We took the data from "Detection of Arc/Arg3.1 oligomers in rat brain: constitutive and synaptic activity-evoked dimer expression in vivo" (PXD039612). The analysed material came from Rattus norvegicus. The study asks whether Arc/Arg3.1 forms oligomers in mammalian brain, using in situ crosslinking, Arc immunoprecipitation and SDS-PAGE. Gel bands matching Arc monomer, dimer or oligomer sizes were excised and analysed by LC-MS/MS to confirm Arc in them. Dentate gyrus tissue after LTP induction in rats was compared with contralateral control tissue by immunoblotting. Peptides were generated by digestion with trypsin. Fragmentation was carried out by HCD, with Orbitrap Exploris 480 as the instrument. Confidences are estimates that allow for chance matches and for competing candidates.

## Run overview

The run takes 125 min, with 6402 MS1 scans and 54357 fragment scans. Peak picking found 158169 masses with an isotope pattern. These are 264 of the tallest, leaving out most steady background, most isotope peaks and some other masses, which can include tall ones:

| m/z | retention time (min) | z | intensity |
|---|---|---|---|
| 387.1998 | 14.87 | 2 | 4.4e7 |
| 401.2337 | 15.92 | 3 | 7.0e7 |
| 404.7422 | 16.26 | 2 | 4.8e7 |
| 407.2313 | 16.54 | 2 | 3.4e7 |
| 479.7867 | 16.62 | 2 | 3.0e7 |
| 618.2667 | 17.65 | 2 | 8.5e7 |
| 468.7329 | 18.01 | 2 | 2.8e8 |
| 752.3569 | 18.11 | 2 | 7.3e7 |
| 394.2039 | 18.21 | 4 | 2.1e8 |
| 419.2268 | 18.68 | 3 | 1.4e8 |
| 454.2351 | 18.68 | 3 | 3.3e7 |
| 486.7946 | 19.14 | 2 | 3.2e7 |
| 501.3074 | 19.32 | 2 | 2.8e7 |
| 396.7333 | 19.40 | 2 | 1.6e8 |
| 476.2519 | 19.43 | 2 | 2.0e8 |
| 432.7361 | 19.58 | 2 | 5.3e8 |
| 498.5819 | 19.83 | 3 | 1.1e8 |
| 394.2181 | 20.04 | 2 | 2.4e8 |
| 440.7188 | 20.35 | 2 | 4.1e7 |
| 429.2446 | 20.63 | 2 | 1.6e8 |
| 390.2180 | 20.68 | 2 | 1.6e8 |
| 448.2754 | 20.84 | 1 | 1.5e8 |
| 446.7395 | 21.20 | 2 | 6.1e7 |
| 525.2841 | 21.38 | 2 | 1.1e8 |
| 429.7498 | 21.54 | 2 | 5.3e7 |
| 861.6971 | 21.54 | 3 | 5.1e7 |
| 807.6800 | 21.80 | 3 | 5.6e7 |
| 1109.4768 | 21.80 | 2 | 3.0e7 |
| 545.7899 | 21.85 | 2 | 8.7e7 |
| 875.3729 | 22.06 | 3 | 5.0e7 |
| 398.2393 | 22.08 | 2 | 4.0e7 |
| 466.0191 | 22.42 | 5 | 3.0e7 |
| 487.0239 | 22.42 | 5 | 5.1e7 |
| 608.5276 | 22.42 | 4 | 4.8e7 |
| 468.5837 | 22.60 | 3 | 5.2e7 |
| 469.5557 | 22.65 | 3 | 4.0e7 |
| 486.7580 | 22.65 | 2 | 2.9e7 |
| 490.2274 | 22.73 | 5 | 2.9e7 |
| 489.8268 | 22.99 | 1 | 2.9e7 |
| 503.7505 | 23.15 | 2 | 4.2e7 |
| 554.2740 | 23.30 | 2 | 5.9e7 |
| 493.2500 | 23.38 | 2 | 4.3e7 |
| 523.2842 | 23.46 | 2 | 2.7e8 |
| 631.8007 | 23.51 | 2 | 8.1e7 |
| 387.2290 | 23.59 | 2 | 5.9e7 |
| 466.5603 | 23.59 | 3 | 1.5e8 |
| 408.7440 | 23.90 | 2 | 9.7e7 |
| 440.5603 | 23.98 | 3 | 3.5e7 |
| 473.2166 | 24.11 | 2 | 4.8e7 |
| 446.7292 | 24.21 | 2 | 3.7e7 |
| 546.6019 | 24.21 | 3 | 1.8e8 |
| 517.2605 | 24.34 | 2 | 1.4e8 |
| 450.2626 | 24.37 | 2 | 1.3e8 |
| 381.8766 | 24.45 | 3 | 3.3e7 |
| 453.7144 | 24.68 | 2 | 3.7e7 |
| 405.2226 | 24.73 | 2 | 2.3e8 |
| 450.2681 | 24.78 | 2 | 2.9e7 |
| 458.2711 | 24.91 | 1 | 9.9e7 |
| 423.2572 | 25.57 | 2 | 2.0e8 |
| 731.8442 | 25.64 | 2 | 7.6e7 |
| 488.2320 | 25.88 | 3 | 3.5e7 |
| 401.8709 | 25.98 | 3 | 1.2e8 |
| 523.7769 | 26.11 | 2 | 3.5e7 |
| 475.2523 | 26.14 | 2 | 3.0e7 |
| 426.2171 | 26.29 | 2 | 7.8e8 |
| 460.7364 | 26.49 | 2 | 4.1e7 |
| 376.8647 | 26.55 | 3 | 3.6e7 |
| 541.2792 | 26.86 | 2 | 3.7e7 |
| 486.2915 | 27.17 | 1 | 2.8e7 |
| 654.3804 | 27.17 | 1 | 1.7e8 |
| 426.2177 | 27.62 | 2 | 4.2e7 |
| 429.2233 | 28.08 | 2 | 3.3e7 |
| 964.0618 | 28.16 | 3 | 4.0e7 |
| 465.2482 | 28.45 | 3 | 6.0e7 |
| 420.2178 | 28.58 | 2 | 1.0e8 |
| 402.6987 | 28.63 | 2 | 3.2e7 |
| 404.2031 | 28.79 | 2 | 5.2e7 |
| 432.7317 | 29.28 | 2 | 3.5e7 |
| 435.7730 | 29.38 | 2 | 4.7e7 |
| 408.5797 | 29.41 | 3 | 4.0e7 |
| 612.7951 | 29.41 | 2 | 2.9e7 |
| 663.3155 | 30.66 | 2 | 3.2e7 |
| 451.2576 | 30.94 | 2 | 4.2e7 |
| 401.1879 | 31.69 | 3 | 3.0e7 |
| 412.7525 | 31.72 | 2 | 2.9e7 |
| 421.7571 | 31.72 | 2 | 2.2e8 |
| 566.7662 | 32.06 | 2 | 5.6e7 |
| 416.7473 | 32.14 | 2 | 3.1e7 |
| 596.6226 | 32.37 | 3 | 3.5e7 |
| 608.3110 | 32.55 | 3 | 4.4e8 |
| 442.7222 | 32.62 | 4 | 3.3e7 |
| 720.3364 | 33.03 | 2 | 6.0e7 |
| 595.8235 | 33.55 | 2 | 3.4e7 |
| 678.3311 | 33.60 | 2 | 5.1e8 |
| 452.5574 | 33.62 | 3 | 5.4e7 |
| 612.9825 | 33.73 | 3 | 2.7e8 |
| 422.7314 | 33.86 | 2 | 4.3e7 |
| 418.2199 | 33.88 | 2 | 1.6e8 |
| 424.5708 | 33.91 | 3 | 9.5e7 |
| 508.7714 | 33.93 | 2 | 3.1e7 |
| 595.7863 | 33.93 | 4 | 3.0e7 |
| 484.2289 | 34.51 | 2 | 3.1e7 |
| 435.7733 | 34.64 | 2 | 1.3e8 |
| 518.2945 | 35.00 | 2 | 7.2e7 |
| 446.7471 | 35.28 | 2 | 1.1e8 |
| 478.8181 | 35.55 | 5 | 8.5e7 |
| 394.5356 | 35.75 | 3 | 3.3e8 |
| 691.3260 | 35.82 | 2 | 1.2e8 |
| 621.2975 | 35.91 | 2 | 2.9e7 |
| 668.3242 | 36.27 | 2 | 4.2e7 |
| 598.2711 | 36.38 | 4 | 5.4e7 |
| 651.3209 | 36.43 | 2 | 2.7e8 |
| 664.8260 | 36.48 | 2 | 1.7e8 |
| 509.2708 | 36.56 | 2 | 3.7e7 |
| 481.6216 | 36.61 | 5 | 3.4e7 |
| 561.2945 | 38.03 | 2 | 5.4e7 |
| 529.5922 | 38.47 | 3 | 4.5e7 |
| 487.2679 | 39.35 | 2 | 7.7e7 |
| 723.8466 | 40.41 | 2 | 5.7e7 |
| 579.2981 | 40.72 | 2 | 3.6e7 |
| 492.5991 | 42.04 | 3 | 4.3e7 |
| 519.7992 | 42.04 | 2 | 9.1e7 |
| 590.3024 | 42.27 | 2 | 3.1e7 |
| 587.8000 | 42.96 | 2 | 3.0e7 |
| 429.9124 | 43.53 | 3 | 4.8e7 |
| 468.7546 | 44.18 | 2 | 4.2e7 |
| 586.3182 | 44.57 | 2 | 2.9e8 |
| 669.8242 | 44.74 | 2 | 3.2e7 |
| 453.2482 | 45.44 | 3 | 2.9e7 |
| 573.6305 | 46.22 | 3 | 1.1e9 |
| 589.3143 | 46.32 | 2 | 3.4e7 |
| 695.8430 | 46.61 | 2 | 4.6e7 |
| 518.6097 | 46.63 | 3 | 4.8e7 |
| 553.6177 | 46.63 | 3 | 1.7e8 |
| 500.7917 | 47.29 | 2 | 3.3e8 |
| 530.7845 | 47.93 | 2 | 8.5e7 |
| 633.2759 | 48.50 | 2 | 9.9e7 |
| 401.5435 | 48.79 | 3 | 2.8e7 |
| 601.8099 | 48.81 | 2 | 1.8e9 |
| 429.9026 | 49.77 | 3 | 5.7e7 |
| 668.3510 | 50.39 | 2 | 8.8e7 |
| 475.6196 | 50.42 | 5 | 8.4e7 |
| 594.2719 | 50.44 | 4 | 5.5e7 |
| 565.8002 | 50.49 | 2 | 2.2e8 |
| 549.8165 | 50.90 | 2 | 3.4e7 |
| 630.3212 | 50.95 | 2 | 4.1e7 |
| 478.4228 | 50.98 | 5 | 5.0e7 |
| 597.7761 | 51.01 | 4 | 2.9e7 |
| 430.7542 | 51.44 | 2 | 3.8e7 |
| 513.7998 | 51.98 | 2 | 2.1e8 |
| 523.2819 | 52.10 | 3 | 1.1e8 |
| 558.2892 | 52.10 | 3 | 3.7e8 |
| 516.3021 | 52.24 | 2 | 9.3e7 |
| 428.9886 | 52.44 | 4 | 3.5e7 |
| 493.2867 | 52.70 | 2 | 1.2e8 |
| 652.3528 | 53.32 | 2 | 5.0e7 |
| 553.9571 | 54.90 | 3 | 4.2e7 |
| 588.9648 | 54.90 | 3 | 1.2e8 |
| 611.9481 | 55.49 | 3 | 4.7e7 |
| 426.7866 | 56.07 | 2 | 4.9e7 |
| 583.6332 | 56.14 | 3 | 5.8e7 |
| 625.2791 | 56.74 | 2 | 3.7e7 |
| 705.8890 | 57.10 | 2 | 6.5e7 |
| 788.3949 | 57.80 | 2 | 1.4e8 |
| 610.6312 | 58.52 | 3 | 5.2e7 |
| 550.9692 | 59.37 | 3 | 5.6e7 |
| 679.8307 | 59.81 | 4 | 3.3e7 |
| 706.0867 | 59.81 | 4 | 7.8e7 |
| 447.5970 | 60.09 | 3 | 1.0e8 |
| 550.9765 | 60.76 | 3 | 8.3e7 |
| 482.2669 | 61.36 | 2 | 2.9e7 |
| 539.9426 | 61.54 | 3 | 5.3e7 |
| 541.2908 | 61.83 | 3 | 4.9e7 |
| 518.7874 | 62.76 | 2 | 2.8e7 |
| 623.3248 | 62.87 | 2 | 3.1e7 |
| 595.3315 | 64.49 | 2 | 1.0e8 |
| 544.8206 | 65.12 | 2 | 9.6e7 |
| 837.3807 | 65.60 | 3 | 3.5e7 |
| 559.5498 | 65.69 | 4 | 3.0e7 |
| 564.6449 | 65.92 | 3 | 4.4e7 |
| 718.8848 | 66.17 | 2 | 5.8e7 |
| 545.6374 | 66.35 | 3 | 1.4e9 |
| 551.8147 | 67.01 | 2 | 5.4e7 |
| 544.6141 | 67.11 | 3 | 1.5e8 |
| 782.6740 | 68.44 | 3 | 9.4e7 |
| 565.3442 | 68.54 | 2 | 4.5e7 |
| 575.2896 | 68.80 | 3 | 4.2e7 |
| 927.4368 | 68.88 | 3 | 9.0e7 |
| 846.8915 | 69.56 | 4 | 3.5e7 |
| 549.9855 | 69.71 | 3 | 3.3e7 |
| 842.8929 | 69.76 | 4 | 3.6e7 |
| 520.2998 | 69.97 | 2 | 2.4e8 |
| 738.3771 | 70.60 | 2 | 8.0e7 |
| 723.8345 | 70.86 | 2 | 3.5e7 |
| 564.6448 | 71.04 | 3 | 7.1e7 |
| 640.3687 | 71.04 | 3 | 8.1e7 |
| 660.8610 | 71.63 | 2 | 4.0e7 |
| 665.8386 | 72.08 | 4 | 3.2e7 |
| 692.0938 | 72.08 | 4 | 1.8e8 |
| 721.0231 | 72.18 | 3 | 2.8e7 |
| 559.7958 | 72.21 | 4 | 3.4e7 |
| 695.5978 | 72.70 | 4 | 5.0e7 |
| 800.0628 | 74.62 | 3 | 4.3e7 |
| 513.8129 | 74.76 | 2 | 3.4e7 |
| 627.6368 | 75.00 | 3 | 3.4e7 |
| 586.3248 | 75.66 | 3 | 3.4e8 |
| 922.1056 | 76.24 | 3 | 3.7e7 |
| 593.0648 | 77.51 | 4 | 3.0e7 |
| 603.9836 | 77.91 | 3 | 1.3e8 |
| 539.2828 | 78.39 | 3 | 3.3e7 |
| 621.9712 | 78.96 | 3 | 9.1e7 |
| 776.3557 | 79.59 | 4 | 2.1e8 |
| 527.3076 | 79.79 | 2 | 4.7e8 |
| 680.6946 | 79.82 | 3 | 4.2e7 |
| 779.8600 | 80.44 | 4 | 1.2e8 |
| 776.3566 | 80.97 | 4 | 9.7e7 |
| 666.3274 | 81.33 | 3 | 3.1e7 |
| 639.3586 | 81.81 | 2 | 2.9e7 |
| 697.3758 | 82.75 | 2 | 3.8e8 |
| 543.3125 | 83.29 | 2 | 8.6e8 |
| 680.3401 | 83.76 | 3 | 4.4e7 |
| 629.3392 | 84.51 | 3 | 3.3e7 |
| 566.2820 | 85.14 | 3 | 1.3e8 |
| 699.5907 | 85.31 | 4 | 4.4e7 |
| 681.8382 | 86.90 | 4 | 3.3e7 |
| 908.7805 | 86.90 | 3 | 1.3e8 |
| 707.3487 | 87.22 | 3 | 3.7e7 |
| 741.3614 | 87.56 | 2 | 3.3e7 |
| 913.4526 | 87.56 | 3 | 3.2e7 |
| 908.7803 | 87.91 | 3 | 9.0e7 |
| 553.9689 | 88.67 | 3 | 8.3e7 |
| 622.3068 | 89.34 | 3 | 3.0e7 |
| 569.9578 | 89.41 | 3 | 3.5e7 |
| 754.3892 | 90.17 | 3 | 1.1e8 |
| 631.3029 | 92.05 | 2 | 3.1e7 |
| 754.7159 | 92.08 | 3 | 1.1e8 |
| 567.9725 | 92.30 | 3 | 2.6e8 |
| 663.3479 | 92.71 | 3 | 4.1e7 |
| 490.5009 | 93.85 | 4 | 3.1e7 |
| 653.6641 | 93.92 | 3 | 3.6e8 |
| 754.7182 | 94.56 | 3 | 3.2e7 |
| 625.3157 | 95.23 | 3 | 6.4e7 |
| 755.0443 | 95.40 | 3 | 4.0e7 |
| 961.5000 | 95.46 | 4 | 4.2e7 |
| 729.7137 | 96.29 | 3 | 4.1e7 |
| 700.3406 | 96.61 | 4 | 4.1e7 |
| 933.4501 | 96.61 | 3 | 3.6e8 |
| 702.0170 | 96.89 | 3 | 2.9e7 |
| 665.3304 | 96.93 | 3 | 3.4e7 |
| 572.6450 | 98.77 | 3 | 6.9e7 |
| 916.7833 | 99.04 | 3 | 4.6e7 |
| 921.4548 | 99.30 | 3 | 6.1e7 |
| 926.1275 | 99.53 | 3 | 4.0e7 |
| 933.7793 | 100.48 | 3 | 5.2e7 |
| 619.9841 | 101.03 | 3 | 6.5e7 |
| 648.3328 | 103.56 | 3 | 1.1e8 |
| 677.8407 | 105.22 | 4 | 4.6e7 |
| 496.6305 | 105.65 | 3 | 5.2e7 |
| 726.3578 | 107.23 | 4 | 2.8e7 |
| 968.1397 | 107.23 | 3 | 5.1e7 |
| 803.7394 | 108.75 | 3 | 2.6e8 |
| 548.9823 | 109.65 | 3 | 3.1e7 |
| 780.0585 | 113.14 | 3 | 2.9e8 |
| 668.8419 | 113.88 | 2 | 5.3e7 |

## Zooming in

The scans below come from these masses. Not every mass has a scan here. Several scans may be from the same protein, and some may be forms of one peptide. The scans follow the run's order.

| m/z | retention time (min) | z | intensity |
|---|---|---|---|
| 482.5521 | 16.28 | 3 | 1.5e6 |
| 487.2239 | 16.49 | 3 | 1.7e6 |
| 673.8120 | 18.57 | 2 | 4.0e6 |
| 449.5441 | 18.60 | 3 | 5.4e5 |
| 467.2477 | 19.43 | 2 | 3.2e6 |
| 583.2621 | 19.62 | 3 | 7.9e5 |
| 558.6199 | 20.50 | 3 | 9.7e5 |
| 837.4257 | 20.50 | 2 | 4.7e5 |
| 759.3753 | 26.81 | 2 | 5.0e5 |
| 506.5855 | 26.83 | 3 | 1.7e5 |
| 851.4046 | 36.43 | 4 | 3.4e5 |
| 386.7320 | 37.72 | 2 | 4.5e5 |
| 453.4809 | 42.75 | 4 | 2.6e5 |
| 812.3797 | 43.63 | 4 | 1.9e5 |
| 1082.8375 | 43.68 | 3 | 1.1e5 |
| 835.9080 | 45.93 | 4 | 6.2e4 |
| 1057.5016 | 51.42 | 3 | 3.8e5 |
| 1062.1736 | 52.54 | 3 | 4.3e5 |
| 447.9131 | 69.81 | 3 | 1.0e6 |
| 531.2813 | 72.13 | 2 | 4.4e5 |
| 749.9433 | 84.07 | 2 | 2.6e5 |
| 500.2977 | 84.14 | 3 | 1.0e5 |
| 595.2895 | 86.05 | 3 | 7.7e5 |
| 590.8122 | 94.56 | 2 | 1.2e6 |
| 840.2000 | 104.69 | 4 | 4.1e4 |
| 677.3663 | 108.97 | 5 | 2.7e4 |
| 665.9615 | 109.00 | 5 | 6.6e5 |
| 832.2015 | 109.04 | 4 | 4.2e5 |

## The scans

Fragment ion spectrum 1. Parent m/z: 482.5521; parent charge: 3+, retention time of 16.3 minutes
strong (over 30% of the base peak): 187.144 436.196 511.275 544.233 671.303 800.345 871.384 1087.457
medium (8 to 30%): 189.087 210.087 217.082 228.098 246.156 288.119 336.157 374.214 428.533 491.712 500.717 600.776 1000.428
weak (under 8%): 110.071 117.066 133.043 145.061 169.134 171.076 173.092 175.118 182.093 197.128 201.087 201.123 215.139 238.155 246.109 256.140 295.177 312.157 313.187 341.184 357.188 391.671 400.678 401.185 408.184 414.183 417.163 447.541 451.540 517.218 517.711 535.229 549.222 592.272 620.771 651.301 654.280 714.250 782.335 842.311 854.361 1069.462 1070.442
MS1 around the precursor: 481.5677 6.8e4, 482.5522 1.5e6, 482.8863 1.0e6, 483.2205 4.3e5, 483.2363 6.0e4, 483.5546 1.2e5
Peak identities: 175.118: y1 +R; 246.156: y2 +A; 374.214: y3 +Q; 511.275: y4 +H; 256.140: y4(2+); 671.303: y5 +C[+57.0215]; 336.157: y5(2+); 800.345: y6 +E; 400.678: y6(2+); 871.384: y7 +A; 436.196: y7(2+); 1000.428: y8 +E; 500.717: y8(2+); 1087.457: y9 +S; 544.233: y9(2+); 600.776: y10(2+) +I; 651.301: y11(2+) +T; 145.061: b2 +GS; 246.109: b3 +T; 357.188: y3-NH3; 654.280: y5-NH3; 782.335: y6-H2O; 391.671: y6-H2O(2+); 854.361: y7-NH3; 491.712: y8-H2O(2+); 1070.442: y9-NH3; 535.229: y9-H2O(2+); 228.098: b3-H2O; 341.184: b4-H2O; 117.066: a2; 171.076: internal ST-H2O; 173.092: internal EA-CO; 187.144: internal TI-CO; 189.087: internal ST; 197.128: internal TI-H2O; 201.087: internal EA; 201.123: internal IS; 215.139: internal TI; 217.082: internal SE; 288.119: internal SEA; 417.163: internal SEAE; 110.071: immonium H; 133.043: immonium C(cam)
Proposed sequence: GSTISEAEC[+57.0215]HQAR
Conf.: firm, 99%
Lower-ranked matches: nothing close

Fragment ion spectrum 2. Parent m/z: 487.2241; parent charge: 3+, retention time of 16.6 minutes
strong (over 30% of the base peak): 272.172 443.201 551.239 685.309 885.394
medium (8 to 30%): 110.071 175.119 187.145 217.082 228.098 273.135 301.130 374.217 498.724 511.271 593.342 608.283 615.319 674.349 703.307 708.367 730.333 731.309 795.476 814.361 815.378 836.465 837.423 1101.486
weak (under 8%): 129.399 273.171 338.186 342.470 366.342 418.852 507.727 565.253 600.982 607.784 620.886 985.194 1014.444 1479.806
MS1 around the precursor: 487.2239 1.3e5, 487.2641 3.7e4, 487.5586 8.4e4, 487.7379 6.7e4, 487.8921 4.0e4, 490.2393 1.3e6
Relative to scan 1, the neutral mass is about 14.02 Da heavier. Shared peaks include that scan's y1, y3 and y4. Moved by the same mass, divided by the ion's charge: that scan's y5 to 685.309, y6 to 814.361, y7 to 885.394, y7(2+) to 443.201, y8 to 1014.444.
Peak identities: 175.119: y1 +R; 374.217: y3 +QA; 511.271: y4 +H; 685.309: y5 +C[+71.0371]; 814.361: y6 +E; 885.394: y7 +A; 443.201: y7(2+); 1014.444: y8 +E; 507.727: y8(2+); 1101.486: y9 +S; 551.239: y9(2+); 607.784: y10(2+) +I; 498.724: y8-H2O(2+); 228.098: b3-H2O; 730.333: parent(2+); 217.082: internal SE; 110.071: immonium H; 608.283: y10(2+) 13C
Proposed sequence: GSTISEAEC[+71.0371]HQAR
Conf.: good, 90%
Lower-ranked matches: nothing close

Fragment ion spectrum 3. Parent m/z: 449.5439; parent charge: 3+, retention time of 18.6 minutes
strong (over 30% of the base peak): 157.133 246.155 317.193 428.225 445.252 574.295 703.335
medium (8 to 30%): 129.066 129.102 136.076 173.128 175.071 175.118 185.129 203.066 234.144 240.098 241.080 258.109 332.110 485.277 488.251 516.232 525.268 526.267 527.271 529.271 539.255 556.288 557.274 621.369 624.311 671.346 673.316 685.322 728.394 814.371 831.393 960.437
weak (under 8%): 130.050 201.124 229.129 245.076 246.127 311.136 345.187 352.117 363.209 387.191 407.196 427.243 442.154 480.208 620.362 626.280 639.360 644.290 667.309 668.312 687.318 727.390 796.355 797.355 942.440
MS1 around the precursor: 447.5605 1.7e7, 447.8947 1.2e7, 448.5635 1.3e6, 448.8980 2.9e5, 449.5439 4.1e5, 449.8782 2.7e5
Peak identities: 175.118: y1 +R; 246.155: y2 +A; 317.193: y3 +A; 445.252: y4 +Q; 574.295: y5 +E; 703.335: y6 +E; 831.393: y7 +Q; 960.437: y8 +E; 185.129: b2 +AL; 387.191: b4 +SD; 516.232: b5 +E; 644.290: b6 +Q; 229.129: y2-NH3; 427.243: y4-H2O; 428.225: y4-NH3; 556.288: y5-H2O; 557.274: y5-NH3; 685.322: y6-H2O; 814.371: y7-NH3; 407.196: y7-H2O(2+); 942.440: y8-H2O; 626.280: b6-H2O; 157.133: a2; 173.128: internal LS-CO; 175.071: internal SD-CO; 201.124: internal LS; 203.066: internal SD; 240.098: internal EQ-H2O; 245.076: internal DE; 258.109: internal EQ; 332.110: internal SDE
Proposed sequence: ALSDEQEEQAAR
Conf.: firm, 99%
Lower-ranked matches: nothing close

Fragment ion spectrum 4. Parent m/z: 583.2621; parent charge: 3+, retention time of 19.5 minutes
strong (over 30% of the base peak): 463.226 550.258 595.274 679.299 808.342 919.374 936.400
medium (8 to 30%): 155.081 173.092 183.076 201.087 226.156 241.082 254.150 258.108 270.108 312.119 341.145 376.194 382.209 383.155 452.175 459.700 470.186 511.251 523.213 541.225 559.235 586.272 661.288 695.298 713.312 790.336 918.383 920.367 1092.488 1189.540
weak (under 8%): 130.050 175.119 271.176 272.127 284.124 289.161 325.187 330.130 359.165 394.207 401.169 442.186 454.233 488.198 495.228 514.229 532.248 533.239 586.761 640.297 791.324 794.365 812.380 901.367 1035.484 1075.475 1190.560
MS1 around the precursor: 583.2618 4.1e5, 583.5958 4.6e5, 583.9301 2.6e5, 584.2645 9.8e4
Peak identities: 175.119: y1 +R; 289.161: y2 +N; 376.194: y3 +S; 463.226: y4 +S; 550.258: y5 +S; 679.299: y6 +E; 808.342: y7 +E; 936.400: y8 +Q; 1092.488: y10 +GV; 1189.540: y11 +P; 595.274: y11(2+); 201.087: b2 +EA; 330.130: b3 +E; 401.169: b4 +A; 488.198: b5 +S; 559.235: b6 +A; 713.312: b8 +PG; 812.380: b9 +V; 359.165: y3-NH3; 532.248: y5-H2O; 661.288: y6-H2O; 790.336: y7-H2O; 791.324: y7-NH3; 918.383: y8-H2O; 919.374: y8-NH3; 459.700: y8-H2O(2+); 1075.475: y10-NH3; 586.272: y11-H2O(2+); 586.761: y11-NH3(2+); 183.076: b2-H2O; 312.119: b3-H2O; 383.155: b4-H2O; 470.186: b5-H2O; 541.225: b6-H2O; 695.298: b8-H2O; 794.365: b9-H2O; 173.092: a2; 155.081: internal PG; 254.150: internal PGV; 258.108: internal QE; 325.187: internal APGV; 382.209: internal PGVQ; 511.251: internal PGVQE; 640.297: internal PGVQEE
Proposed sequence: EAEASAPGVQEESSSNR
Conf.: firm, 99%
Lower-ranked matches: nothing close

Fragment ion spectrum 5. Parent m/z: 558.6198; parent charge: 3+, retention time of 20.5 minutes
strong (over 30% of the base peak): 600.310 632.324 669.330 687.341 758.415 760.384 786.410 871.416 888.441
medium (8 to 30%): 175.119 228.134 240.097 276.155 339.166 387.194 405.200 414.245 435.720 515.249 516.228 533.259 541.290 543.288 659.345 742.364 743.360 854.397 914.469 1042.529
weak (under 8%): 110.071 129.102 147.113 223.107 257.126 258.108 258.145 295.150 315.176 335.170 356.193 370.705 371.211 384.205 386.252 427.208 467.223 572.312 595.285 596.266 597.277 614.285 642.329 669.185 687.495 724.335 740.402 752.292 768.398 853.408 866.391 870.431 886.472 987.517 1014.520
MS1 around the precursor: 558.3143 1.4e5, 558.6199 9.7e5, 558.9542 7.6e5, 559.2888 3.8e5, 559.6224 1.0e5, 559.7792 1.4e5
Peak identities: 147.113: y1 +K; 276.155: y2 +E; 405.200: y3 +E; 533.259: y4 +Q; 632.324: y5 +V; 760.384: y6 +Q; 888.441: y7 +Q; 987.517: y8 +V; 315.176: b3 +RGT; 414.245: b4 +V; 543.288: b5 +E; 600.310: b6 +G; 687.341: b7 +S; 786.410: b8 +V; 914.469: b9 +Q; 1042.529: b10 +Q; 129.102: y1-H2O; 258.145: y2-H2O; 515.249: y4-H2O; 516.228: y4-NH3; 743.360: y6-NH3; 870.431: y7-H2O; 871.416: y7-NH3; 435.720: y7-H2O(2+); 669.330: b7-H2O; 335.170: b7-H2O(2+); 768.398: b8-H2O; 386.252: a4; 572.312: a6; 659.345: a7; 758.415: a8; 886.472: a9; 228.134: internal VQ; 240.097: internal QE-H2O; 257.126: internal QQ; 258.108: internal QE; 356.193: internal VQQ
Proposed sequence: RGTVEGSVQQVQEEK
Conf.: firm, 99%
Lower-ranked matches: nothing close

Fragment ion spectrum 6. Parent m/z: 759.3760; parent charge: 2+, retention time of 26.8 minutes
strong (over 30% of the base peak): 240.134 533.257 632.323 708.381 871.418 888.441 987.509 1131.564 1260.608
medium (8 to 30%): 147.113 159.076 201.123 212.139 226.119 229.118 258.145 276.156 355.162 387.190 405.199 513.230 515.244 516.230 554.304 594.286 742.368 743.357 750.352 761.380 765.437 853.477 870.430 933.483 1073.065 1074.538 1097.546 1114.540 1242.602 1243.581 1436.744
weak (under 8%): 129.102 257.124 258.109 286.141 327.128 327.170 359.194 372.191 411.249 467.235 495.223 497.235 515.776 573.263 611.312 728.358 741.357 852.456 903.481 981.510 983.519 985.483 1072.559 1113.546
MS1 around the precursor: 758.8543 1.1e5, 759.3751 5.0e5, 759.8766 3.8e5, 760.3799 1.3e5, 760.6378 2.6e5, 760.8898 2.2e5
Against scan 5, this peptide measures about 156.10 Da lighter. Recurring here: that scan's y1, y2, y3, y4, y5, y7 and y8. Moved by the same mass: scan 5's b3 to 159.076 (b2 here), b4 to 258.145 (b3 here), b5 to 387.190 (b4 here).
Peak identities: 147.113: y1 +K; 276.156: y2 +E; 405.199: y3 +E; 533.257: y4 +Q; 632.323: y5 +V; 888.441: y7 +QQ; 987.509: y8 +V; 1074.538: y9 +S; 1131.564: y10 +G; 1260.608: y11 +E; 159.076: b2 +GT; 258.145: b3 +V; 387.190: b4 +E; 985.483: b10; 1113.546: b11 +Q; 1242.602: b12 +E; 129.102: y1-H2O; 515.244: y4-H2O; 516.230: y4-NH3; 742.368: y6-H2O; 743.357: y6-NH3; 870.430: y7-H2O; 871.418: y7-NH3; 1114.540: y10-NH3; 1243.581: y11-NH3; 240.134: b3-H2O; 513.230: b6-H2O; 359.194: a4; 201.123: internal TV; 229.118: internal VE; 257.124: internal QQ; 258.109: internal QE; 286.141: internal VEG; 372.191: internal GSVQ
Proposed sequence: GTVEGSVQQVQEEK
Conf.: firm, 99%
Lower-ranked matches: nothing close

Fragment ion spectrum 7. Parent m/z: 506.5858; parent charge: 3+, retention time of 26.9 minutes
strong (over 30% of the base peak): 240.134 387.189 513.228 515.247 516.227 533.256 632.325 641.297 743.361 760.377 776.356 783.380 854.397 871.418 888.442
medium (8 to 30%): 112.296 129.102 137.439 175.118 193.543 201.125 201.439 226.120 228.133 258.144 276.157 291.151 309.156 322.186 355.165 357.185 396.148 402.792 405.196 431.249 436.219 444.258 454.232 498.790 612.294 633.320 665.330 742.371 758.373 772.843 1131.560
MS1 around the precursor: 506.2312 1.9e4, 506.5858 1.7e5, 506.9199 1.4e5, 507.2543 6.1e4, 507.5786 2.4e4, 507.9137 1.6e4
The same neutral mass as scan 6, at another charge and at about the same time. Recurring here: that scan's b3, b4, y2, y3, y4, y5, y7 and y10.
Peak identities: 276.157: y2 +EK; 405.196: y3 +E; 533.256: y4 +Q; 632.325: y5 +V; 760.377: y6 +Q; 888.442: y7 +Q; 1131.560: y10 +GSV; 258.144: b3 +GTV; 387.189: b4 +E; 758.373: b8; 129.102: y1-H2O; 515.247: y4-H2O; 516.227: y4-NH3; 742.371: y6-H2O; 743.361: y6-NH3; 871.418: y7-NH3; 436.219: y7-NH3(2+); 240.134: b3-H2O; 513.228: b6-H2O; 612.294: b7-H2O; 201.125: internal TV; 228.133: internal VQ
Proposed sequence: GTVEGSVQQVQEEK
Conf.: firm, 99%
Lower-ranked matches: nothing close

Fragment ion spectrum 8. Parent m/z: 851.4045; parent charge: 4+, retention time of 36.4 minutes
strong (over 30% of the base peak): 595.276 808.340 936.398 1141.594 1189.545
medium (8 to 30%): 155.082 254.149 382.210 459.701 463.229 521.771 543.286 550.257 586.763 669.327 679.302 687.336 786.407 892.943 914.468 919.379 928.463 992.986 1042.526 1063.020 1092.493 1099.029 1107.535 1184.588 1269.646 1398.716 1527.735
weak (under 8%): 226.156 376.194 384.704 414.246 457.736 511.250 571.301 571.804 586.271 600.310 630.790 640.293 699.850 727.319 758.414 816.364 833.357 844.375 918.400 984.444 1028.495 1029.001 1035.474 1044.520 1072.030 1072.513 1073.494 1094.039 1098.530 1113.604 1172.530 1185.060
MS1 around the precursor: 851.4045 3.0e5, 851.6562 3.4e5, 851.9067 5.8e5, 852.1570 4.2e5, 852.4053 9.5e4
Relative to scan 4, the neutral mass is about 1654.82 Da heavier. The peaks in common include that scan's y4, y5, y6, y7, y8, y10, y11 and y11(2+).
Peak identities: 376.194: y3 +SNR; 463.229: y4 +S; 550.257: y5 +S; 679.302: y6 +E; 808.340: y7 +E; 936.398: y8 +Q; 1035.474: y9 +V; 1092.493: y10 +G; 1189.545: y11 +P; 595.276: y11(2+); 630.790: y12(2+) +A; 414.246: b4; 543.286: b5 +E; 600.310: b6 +G; 687.336: b7 +S; 786.407: b8 +V; 914.468: b9 +Q; 457.736: b9(2+); 1042.526: b10 +Q; 521.771: b10(2+); 1141.594: b11 +V; 571.301: b11(2+); 1269.646: b12 +Q; 1398.716: b13 +E; 699.850: b13(2+); 1527.735: b14 +E; 892.943: b16(2+) +KE; 928.463: b17(2+) +A; 992.986: b18(2+) +E; 1028.495: b19(2+) +A; 1072.030: b20(2+) +S; 1107.535: b21(2+) +A; 1184.588: b23(2+) +PG; 918.400: y8-H2O; 919.379: y8-NH3; 459.701: y8-H2O(2+); 1172.530: y11-NH3; 586.271: y11-H2O(2+); 586.763: y11-NH3(2+); 669.327: b7-H2O; 384.704: b8-H2O(2+); 1063.020: b20-H2O(2+); 1098.530: b21-H2O(2+); 1099.029: b21-NH3(2+); 758.414: a8; 1113.604: a11; 155.082: internal PG; 254.149: internal PGV; 382.210: internal PGVQ; 511.250: internal PGVQE; 640.293: internal PGVQEE; 571.804: b11(2+) 13C; 1029.001: b19(2+) 13C
Proposed sequence: RGTVEGSVQQVQEEKEAEASAPGVQEESSSNR
Conf.: firm, 99%
Lower-ranked matches: nothing close

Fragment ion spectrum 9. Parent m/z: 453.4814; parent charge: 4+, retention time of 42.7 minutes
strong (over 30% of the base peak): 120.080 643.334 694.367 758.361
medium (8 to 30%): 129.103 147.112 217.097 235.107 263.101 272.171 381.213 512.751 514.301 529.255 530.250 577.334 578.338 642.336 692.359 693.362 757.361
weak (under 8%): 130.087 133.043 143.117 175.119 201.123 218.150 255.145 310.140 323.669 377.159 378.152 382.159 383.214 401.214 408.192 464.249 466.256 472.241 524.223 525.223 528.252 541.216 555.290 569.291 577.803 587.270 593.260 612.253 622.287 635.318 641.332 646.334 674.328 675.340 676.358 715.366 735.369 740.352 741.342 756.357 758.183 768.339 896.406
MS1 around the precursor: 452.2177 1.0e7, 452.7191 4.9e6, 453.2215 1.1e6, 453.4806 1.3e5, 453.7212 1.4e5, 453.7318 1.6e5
Peak identities: 175.119: y1 +R; 272.171: y2 +P; 401.214: y3 +E; 514.301: y4 +L; 674.328: y5 +C[+57.0215]; 472.241: b4; 587.270: b5 +D; 715.366: b6 +K; 512.751: b9(2+) +PPD; 569.291: b10(2+) +I; 255.145: y2-NH3; 133.043: immonium C(cam)
Proposed sequence: KLDDDKPPDIC[+57.0215]LEPR
Conf.: good, 90%
Lower-ranked matches: nothing close

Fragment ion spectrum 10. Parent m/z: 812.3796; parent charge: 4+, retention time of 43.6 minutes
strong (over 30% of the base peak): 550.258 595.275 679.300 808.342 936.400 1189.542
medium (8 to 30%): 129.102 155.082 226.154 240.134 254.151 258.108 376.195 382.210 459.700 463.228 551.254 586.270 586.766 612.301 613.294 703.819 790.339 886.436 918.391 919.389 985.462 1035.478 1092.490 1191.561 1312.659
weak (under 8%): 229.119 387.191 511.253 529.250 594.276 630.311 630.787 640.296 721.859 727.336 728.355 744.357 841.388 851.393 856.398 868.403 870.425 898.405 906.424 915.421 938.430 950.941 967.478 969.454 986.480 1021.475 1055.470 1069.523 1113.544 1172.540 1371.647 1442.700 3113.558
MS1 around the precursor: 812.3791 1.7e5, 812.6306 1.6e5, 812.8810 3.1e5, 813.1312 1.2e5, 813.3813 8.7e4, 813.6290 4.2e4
Compared with scan 8, this peptide measures about 156.10 Da lighter. Recurring here: scan 8's y6, y7, y8, y9, y10, y11, y11(2+) and y12(2+). Shifted by that mass: scan 8's b5 to 387.191 (b4 here), b8 to 630.311 (b7 here), b10 to 886.436 (b9 here), b12 to 1113.544 (b11 here), b14 to 1371.647 (b13 here).
Peak identities: 376.195: y3 +SNR; 463.228: y4 +S; 550.258: y5 +S; 679.300: y6 +E; 808.342: y7 +E; 936.400: y8 +Q; 1035.478: y9 +V; 1092.490: y10 +G; 1189.542: y11 +P; 595.275: y11(2+); 630.787: y12(2+) +A; 938.430: y18(2+); 387.191: b4; 630.311: b7 +GSV; 886.436: b9 +QQ; 1113.544: b11 +VQ; 1371.647: b13 +EE; 790.339: y7-H2O; 918.391: y8-H2O; 919.389: y8-NH3; 459.700: y8-H2O(2+); 1172.540: y11-NH3; 586.270: y11-H2O(2+); 586.766: y11-NH3(2+); 240.134: b3-H2O; 612.301: b7-H2O; 868.403: b9-H2O; 967.478: b10-H2O; 841.388: b16-H2O(2+); 906.424: b17-NH3(2+); 985.462: b19-NH3(2+); 155.082: internal PG; 229.119: internal VE; 254.151: internal PGV; 258.108: internal QE; 382.210: internal PGVQ; 511.253: internal PGVQE; 640.296: internal PGVQEE
Proposed sequence: GTVEGSVQQVQEEKEAEASAPGVQEESSSNR
Conf.: firm, 99%
Lower-ranked matches: nothing close

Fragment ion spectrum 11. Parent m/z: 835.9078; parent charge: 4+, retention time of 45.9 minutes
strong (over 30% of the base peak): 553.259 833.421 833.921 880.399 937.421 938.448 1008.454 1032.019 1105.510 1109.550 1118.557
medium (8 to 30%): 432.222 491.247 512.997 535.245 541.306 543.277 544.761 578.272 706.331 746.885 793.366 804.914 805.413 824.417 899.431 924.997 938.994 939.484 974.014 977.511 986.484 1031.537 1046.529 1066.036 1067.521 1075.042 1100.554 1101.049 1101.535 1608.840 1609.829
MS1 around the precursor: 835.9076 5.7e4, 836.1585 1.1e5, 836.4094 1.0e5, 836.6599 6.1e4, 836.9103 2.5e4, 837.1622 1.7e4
Peak identities: 491.247: y4; 706.331: y6 +SQ; 793.366: y7 +S; 880.399: y8 +S; 937.421: y9 +G; 1008.454: y10 +A; 1105.510: y11 +P; 553.259: y11(2+); 541.306: b5; 899.431: b8 +PSC[+71.0371]; 986.484: b9 +S; 543.277: b10(2+) +V; 1608.840: b15; 804.914: b15(2+); 833.421: b16(2+) +G; 974.014: b19(2+) +PIA; 1031.537: b20(2+) +D; 1075.042: b21(2+) +S; 1118.557: b22(2+) +S; 1067.521: b10-H2O; 578.272: b11-NH3(2+); 824.417: b16-H2O(2+); 1066.036: b21-H2O(2+); 1109.550: b22-H2O(2+); 805.413: b15(2+) 13C; 833.921: b16(2+) 13C
Proposed sequence: RLAEAPSC[+71.0371]SVSISHVGPIADSSPAGSSSQSQEK
Conf.: fair, 70%
Lower-ranked matches: other - speculative, 30%

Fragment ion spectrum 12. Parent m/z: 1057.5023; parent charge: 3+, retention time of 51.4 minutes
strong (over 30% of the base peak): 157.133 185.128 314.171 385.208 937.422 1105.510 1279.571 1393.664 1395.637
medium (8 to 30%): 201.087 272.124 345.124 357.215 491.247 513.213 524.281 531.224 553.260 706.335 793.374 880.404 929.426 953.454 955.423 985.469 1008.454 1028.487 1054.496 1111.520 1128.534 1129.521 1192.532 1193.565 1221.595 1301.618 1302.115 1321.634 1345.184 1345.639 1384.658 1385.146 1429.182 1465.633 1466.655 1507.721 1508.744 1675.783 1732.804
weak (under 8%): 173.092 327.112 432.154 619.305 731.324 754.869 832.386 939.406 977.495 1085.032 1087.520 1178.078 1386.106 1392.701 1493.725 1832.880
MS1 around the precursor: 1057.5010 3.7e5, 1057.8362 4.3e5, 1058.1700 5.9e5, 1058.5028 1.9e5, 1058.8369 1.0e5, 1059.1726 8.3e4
Peak identities: 491.247: y4; 619.305: y5 +Q; 706.335: y6 +S; 793.374: y7 +S; 880.404: y8 +S; 937.422: y9 +G; 1008.454: y10 +A; 1105.510: y11 +P; 553.260: y11(2+); 1192.532: y12 +S; 1279.571: y13 +S; 1465.633: y15 +AD; 1675.783: y17 +PI; 1732.804: y18 +G; 1028.487: y21(2+) +SHV; 1085.032: y22(2+) +I; 1128.534: y23(2+) +S; 1178.078: y24(2+) +V; 1221.595: y25(2+) +S; 1301.618: y26(2+) +C[+57.0215]; 1393.664: y28(2+) +PS; 1429.182: y29(2+) +A; 185.128: b2 +LA; 314.171: b3 +E; 385.208: b4 +A; 1087.520: y11-H2O; 1384.658: y28-H2O(2+); 1385.146: y28-NH3(2+); 1321.634: b13-H2O; 157.133: a2; 357.215: a4; 173.092: internal AE-CO; 201.087: internal AE; 272.124: internal AEA; 327.112: internal PSC[+57.0215]-H2O; 345.124: internal PSC[+57.0215]; 432.154: internal PSC[+57.0215]S; 531.224: internal PSC[+57.0215]SV; 1302.115: y26(2+) 13C
Proposed sequence: LAEAPSC[+57.0215]SVSISHVGPIADSSPAGSSSQSQEK
Conf.: firm, 99%
Lower-ranked matches: nothing close

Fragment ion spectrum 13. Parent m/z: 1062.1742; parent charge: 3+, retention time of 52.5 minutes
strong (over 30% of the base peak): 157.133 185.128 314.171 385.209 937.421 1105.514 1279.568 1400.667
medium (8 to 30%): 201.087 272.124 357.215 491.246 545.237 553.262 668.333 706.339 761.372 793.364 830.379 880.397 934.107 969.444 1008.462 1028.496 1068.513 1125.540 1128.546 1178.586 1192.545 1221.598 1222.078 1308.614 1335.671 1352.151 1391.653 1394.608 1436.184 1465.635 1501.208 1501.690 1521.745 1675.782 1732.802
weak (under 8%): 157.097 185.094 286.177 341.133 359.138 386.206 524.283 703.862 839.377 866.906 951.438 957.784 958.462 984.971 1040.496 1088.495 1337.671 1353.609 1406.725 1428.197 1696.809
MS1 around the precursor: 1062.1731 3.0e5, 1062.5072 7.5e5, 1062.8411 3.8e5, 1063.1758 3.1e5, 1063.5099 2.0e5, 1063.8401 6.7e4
Compared with scan 12, the neutral mass is about 14.02 Da heavier. The peaks in common include that scan's y12, y13, y15, y17, y18, y21(2+), y23(2+) and y25(2+). Shifted by that mass, divided by the ion's charge: that scan's y26(2+) to 1308.614, y28(2+) to 1400.667, y29(2+) to 1436.184.
Peak identities: 491.246: y4; 706.339: y6 +SQ; 793.364: y7 +S; 880.397: y8 +S; 937.421: y9 +G; 1008.462: y10 +A; 1105.514: y11 +P; 553.262: y11(2+); 1192.545: y12 +S; 1279.568: y13 +S; 1394.608: y14 +D; 1465.635: y15 +A; 1675.782: y17 +PI; 1732.802: y18 +G; 866.906: y18(2+); 984.971: y20(2+) +HV; 1028.496: y21(2+) +S; 1128.546: y23(2+) +SI; 1221.598: y25(2+) +SV; 1308.614: y26(2+) +C[+71.0371]; 1352.151: y27(2+) +S; 1400.667: y28(2+) +P; 1436.184: y29(2+) +A; 957.784: y29(3+); 185.128: b2 +LA; 314.171: b3 +E; 385.209: b4 +A; 830.379: b8; 1040.496: b21(2+); 386.206: y3-H2O; 1088.495: y11-NH3; 1391.653: y28-H2O(2+); 668.333: b13-H2O(2+); 157.133: a2; 286.177: a3; 357.215: a4; 157.097: internal VG; 185.094: internal PS; 201.087: internal AE; 272.124: internal AEA; 359.138: internal PSC[+71.0371]; 545.237: internal PSC[+71.0371]SV
Proposed sequence: LAEAPSC[+71.0371]SVSISHVGPIADSSPAGSSSQSQEK
Conf.: good, 90%
Lower-ranked matches: nothing close

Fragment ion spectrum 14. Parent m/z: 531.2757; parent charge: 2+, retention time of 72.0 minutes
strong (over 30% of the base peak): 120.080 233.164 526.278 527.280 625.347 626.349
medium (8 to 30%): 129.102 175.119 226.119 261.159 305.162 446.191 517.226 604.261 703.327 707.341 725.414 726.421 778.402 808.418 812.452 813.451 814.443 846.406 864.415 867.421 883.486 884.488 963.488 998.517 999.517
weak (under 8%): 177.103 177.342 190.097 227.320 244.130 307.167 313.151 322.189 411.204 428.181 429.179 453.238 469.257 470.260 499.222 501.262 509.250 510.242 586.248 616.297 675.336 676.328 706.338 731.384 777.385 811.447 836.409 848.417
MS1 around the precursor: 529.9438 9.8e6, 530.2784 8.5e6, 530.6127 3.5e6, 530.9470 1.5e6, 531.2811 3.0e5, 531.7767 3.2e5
Peak identities: no assignments
Proposed sequence: none found
Some peaks fit a peptide that may have been co-isolated: FISDKDASVVGFFR, charge 3, m/z 529.94; its peaks: 175.119: y1; 261.159: b2; 322.189: y2; 469.257: y3; 526.278: y4; 625.347: y5; 706.338: b6; 811.447: y7; 864.415: b8

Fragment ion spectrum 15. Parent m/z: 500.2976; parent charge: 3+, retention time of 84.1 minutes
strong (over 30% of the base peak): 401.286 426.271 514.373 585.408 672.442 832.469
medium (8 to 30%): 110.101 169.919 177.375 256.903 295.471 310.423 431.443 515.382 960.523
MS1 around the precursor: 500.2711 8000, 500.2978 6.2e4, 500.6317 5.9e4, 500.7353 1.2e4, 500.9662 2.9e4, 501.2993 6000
Peak identities: 401.286: y3 +LLR; 514.373: y4 +L; 585.408: y5 +A; 672.442: y6 +S; 832.469: y7 +C[+57.0215]; 960.523: y8 +Q; 426.271: b5
Proposed sequence: LLAAGLQC[+57.0215]SALLLR
Conf.: firm, 99%
Lower-ranked matches: nothing close

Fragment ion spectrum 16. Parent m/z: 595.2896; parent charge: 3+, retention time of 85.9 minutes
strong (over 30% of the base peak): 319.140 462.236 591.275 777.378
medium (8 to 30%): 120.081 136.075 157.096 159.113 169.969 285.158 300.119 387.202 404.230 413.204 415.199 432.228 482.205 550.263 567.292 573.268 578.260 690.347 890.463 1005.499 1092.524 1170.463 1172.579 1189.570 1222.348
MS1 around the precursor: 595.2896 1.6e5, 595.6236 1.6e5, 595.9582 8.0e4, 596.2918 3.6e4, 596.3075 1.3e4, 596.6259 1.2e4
Peak identities: 462.236: y3 +WEK; 591.275: y4 +E; 690.347: y5 +V; 777.378: y6 +S; 890.463: y7 +I; 1005.499: y8 +D; 1092.524: y9 +S; 1189.570: y10 +P; 285.158: b3 +ING; 432.228: b4 +F; 573.268: y4-H2O; 415.199: b4-NH3; 578.260: b5-NH3; 404.230: a4; 300.119: internal PSD; 319.140: internal NGF; 413.204: internal PSDI; 482.205: internal NGFY; 120.081: immonium F; 136.075: immonium Y
Proposed sequence: INGFYPSDISVEWEK
Conf.: firm, 99%
Lower-ranked matches: nothing close

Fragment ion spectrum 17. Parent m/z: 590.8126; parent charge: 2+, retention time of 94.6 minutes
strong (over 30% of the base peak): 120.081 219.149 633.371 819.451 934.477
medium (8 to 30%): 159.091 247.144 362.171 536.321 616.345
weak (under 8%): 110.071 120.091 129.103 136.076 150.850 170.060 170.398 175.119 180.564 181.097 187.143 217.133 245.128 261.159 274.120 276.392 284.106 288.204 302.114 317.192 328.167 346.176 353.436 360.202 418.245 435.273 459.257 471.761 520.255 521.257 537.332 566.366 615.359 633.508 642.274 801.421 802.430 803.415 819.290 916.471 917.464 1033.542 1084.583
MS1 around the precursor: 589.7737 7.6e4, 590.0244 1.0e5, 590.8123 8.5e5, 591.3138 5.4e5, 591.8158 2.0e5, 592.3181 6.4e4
Peak identities: 175.119: y1 +R; 288.204: y2 +L; 435.273: y3 +F; 536.321: y4 +T; 633.371: y5 +P; 317.192: y5(2+); 819.451: y6 +W; 934.477: y7 +D; 1033.542: y8 +V; 247.144: b2 +FV; 362.171: b3 +D; 418.245: y3-NH3; 615.359: y5-H2O; 616.345: y5-NH3; 802.430: y6-NH3; 916.471: y7-H2O; 219.149: a2; 261.159: internal FL; 274.120: internal DW-CO; 302.114: internal DW; 328.167: internal PTF-H2O; 346.176: internal PTF; 459.257: internal PTFL; 120.081: immonium F; 159.091: immonium W
Proposed sequence: FVDWPTFLR
Conf.: firm, 99%
Lower-ranked matches: nothing close

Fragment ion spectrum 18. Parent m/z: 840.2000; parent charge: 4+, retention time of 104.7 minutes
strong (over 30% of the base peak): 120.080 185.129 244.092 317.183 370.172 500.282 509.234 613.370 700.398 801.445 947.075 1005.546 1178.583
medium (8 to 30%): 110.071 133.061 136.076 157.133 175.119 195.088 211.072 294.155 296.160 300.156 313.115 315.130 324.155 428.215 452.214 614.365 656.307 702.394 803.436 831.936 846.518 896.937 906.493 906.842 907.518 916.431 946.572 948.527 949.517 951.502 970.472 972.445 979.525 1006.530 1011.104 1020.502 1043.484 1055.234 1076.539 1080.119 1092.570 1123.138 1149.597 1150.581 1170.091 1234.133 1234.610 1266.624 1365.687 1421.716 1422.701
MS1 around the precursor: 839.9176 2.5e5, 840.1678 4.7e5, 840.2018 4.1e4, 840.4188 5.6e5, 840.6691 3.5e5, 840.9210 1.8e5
Peak identities: 175.119: y1 +R; 846.518: y14(2+); 946.572: y16(2+) +SL; 1011.104: y17(2+) +E; 1123.138: y19(2+) +SH; 906.493: y23(3+); 1055.234: y26(3+) +VEW[+31.9898]; 195.088: b2 +GH; 294.155: b3 +V; 110.071: immonium H; 120.080: immonium F; 947.075: y16(2+) 13C
Proposed sequence: GHVEW[+31.9898]PDFLSHESLLLLQQLRPQNSLLR
Conf.: speculative, 35%
Lower-ranked matches: other - fair, 65%

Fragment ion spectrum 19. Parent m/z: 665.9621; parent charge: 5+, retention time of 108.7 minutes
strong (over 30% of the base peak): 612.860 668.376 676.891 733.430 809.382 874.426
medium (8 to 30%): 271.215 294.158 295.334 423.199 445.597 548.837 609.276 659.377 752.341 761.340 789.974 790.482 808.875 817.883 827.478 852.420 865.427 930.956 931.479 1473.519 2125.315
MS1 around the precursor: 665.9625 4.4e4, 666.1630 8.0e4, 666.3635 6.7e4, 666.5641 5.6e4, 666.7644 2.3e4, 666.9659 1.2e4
Peak identities: 827.478: y7; 548.837: y9(2+) +LR; 612.860: y10(2+) +Q; 676.891: y11(2+) +Q; 733.430: y12(2+) +L; 789.974: y13(2+) +L; 294.158: b3 +GHV; 423.199: b4 +E; 609.276: b5 +W; 761.340: b13(2+); 817.883: b14(2+) +L; 874.426: b15(2+) +L; 930.956: b16(2+) +L; 668.376: y11-NH3(2+); 752.341: b13-H2O(2+); 808.875: b14-H2O(2+); 865.427: b15-H2O(2+); 790.482: y13(2+) 13C; 809.382: b14-H2O(2+) 13C
Proposed sequence: GHVEWPDFLSHESLLLLQQLRPQNSLLR
Conf.: good, 90%
Lower-ranked matches: nothing close

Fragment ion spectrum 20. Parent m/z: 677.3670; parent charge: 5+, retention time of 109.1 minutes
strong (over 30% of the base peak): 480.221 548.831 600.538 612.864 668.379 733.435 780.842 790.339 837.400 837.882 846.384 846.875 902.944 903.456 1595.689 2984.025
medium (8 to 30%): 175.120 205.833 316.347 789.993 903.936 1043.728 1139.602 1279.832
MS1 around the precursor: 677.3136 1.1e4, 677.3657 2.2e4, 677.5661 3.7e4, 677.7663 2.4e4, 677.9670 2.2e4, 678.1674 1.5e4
Peak identities: 175.120: y1 +R; 548.831: y9(2+); 612.864: y10(2+) +Q; 733.435: y12(2+) +LQ; 480.221: b4; 846.384: b14(2+); 902.944: b15(2+) +L; 668.379: y11-NH3(2+); 780.842: b13-H2O(2+); 837.400: b14-H2O(2+)
Proposed sequence: GH[+57.0215]VEWPDFLSHESLLLLQQLRPQNSLLR
Conf.: speculative, 15%
Lower-ranked matches: [+57.0215]-GHVEWPDFLSHESLLLLQQLRPQNSLLR - speculative, 15%; other - fair, 70%
The doubt is over which residue is modified.

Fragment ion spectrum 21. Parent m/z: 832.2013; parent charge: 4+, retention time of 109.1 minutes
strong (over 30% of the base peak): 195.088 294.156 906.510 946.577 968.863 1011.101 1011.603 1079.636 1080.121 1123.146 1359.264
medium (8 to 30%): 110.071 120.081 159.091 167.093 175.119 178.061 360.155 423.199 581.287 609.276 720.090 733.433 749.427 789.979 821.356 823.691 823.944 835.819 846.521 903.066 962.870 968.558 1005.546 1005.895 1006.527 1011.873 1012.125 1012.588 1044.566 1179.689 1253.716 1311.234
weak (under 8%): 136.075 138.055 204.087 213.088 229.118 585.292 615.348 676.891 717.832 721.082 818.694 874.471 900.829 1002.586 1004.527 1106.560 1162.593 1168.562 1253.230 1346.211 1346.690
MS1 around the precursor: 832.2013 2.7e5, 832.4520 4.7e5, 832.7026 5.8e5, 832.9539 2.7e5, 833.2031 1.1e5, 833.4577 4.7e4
The same neutral mass as scan 19, at another charge and at about the same time. Shared peaks include that scan's b3, b4, b5, y11(2+), y12(2+) and y13(2+).
Peak identities: 175.119: y1 +R; 676.891: y11(2+); 733.433: y12(2+) +L; 789.979: y13(2+) +L; 846.521: y14(2+) +L; 903.066: y15(2+) +L; 946.577: y16(2+) +S; 1011.101: y17(2+) +E; 1079.636: y18(2+) +H; 720.090: y18(3+); 1123.146: y19(2+) +S; 1179.689: y20(2+) +L; 1253.230: y21(2+) +F; 835.819: y21(3+); 1359.264: y23(2+) +PD; 906.510: y23(3+); 1044.566: y26(3+) +VEW; 195.088: b2 +GH; 294.156: b3 +V; 423.199: b4 +E; 609.276: b5 +W; 821.356: b7 +PD; 1168.562: b10 +FLS; 717.832: b12(2+) +HE; 1002.586: y17-NH3(2+); 1106.560: b19-H2O(2+); 167.093: a2; 581.287: a5; 213.088: internal PD; 229.118: internal VE; 360.155: internal PDF; 110.071: immonium H; 120.081: immonium F; 159.091: immonium W; 1011.603: y17(2+) 13C
Proposed sequence: GHVEWPDFLSHESLLLLQQLRPQNSLLR
Conf.: firm, 99%
Lower-ranked matches: nothing close

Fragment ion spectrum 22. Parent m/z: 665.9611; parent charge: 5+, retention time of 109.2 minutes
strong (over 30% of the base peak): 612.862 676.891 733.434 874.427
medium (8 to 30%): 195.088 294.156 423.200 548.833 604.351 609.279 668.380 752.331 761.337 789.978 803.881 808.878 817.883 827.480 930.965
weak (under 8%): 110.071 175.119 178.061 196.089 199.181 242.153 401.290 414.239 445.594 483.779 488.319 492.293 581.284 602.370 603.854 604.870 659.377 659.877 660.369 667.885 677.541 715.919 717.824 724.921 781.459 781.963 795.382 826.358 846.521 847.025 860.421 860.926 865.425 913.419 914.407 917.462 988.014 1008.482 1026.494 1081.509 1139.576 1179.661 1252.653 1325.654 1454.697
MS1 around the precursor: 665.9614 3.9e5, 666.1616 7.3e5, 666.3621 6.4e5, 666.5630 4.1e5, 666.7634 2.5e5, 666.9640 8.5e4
The same precursor as scan 19. Recurring here: scan 19's b15(2+), b16(2+), y7, y9(2+), y10(2+), y11(2+), y12(2+) and y13(2+).
Peak identities: 175.119: y1 +R; 401.290: y3 +LL; 488.319: y4 +S; 602.370: y5 +N; 827.480: y7 +PQ; 414.239: y7(2+); 492.293: y8(2+) +R; 548.833: y9(2+) +L; 612.862: y10(2+) +Q; 676.891: y11(2+) +Q; 733.434: y12(2+) +L; 789.978: y13(2+) +L; 846.521: y14(2+) +L; 195.088: b2 +GH; 294.156: b3 +V; 423.200: b4 +E; 609.279: b5 +W; 1081.509: b9; 717.824: b12(2+) +SHE; 761.337: b13(2+) +S; 817.883: b14(2+) +L; 874.427: b15(2+) +L; 930.965: b16(2+) +L; 483.779: y8-NH3(2+); 603.854: y10-H2O(2+); 604.351: y10-NH3(2+); 667.885: y11-H2O(2+); 668.380: y11-NH3(2+); 724.921: y12-NH3(2+); 781.459: y13-NH3(2+); 752.331: b13-H2O(2+); 808.878: b14-H2O(2+); 865.425: b15-H2O(2+); 581.284: a5; 110.071: immonium H; 196.089: b2 13C; 781.963: y13-NH3(2+) 13C; 847.025: y14(2+) 13C
Proposed sequence: GHVEWPDFLSHESLLLLQQLRPQNSLLR
Conf.: firm, 99%
Lower-ranked matches: nothing close

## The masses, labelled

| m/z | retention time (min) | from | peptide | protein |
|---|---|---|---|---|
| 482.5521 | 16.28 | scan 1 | GSTISEAEC[+57.0215]HQAR | Phf24 |
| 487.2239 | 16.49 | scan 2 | GSTISEAEC[+71.0371]HQAR | Phf24 |
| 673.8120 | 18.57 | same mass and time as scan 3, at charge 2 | ALSDEQEEQAAR | Phf24 |
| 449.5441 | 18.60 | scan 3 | ALSDEQEEQAAR | Phf24 |
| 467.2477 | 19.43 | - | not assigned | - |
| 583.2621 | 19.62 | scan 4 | EAEASAPGVQEESSSNR | Phf24 |
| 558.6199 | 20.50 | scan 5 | RGTVEGSVQQVQEEK | Phf24 |
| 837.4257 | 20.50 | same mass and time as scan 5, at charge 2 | RGTVEGSVQQVQEEK | Phf24 |
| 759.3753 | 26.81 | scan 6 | GTVEGSVQQVQEEK | Phf24 |
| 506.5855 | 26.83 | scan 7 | GTVEGSVQQVQEEK | Phf24 |
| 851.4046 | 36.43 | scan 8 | RGTVEGSVQQVQEEKEAEASAPGVQEESSSNR | Phf24 |
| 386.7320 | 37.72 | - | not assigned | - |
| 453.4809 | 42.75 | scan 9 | KLDDDKPPDIC[+57.0215]LEPR | Phf24 |
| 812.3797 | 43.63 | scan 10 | GTVEGSVQQVQEEKEAEASAPGVQEESSSNR | Phf24 |
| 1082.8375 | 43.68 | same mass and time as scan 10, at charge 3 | GTVEGSVQQVQEEKEAEASAPGVQEESSSNR | Phf24 |
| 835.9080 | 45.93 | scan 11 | RLAEAPSC[+71.0371]SVSISHVGPIADSSPAGSSSQSQEK (uncertain) | Phf24, if the peptide is right |
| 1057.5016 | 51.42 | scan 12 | LAEAPSC[+57.0215]SVSISHVGPIADSSPAGSSSQSQEK | Phf24 |
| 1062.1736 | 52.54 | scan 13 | LAEAPSC[+71.0371]SVSISHVGPIADSSPAGSSSQSQEK | Phf24 |
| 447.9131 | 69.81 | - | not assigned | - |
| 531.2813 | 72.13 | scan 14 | not assigned | - |
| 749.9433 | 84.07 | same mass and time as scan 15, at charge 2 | LLAAGLQC[+57.0215]SALLLR | Csad |
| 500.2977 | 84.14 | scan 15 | LLAAGLQC[+57.0215]SALLLR | Csad |
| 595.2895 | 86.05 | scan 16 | INGFYPSDISVEWEK | - |
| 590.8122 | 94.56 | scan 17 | FVDWPTFLR | Phf24 |
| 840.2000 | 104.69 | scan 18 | GHVEW[+31.9898]PDFLSHESLLLLQQLRPQNSLLR (only a guess) | Phf24, if the peptide is right |
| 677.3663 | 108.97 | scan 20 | GH[+57.0215]VEWPDFLSHESLLLLQQLRPQNSLLR (only a guess) | Phf24, if the peptide is right |
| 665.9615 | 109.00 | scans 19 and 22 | GHVEWPDFLSHESLLLLQQLRPQNSLLR | Phf24 |
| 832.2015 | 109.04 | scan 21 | GHVEWPDFLSHESLLLLQQLRPQNSLLR | Phf24 |

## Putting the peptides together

- Scans 1, 2, 3, 4, 5, 6, 7, 8, 9, 10, 12, 13, 17, 19, 21 and 22: 11 peptides of PHD finger protein 24 (Phf24, A0A8I6GMB9). These scans cover residues 45-76, 110-124, 239-250, 261-288, 308-320, 328-359 and 370-378 of its 400 residues. Scans 11, 18 and 20 may belong here too.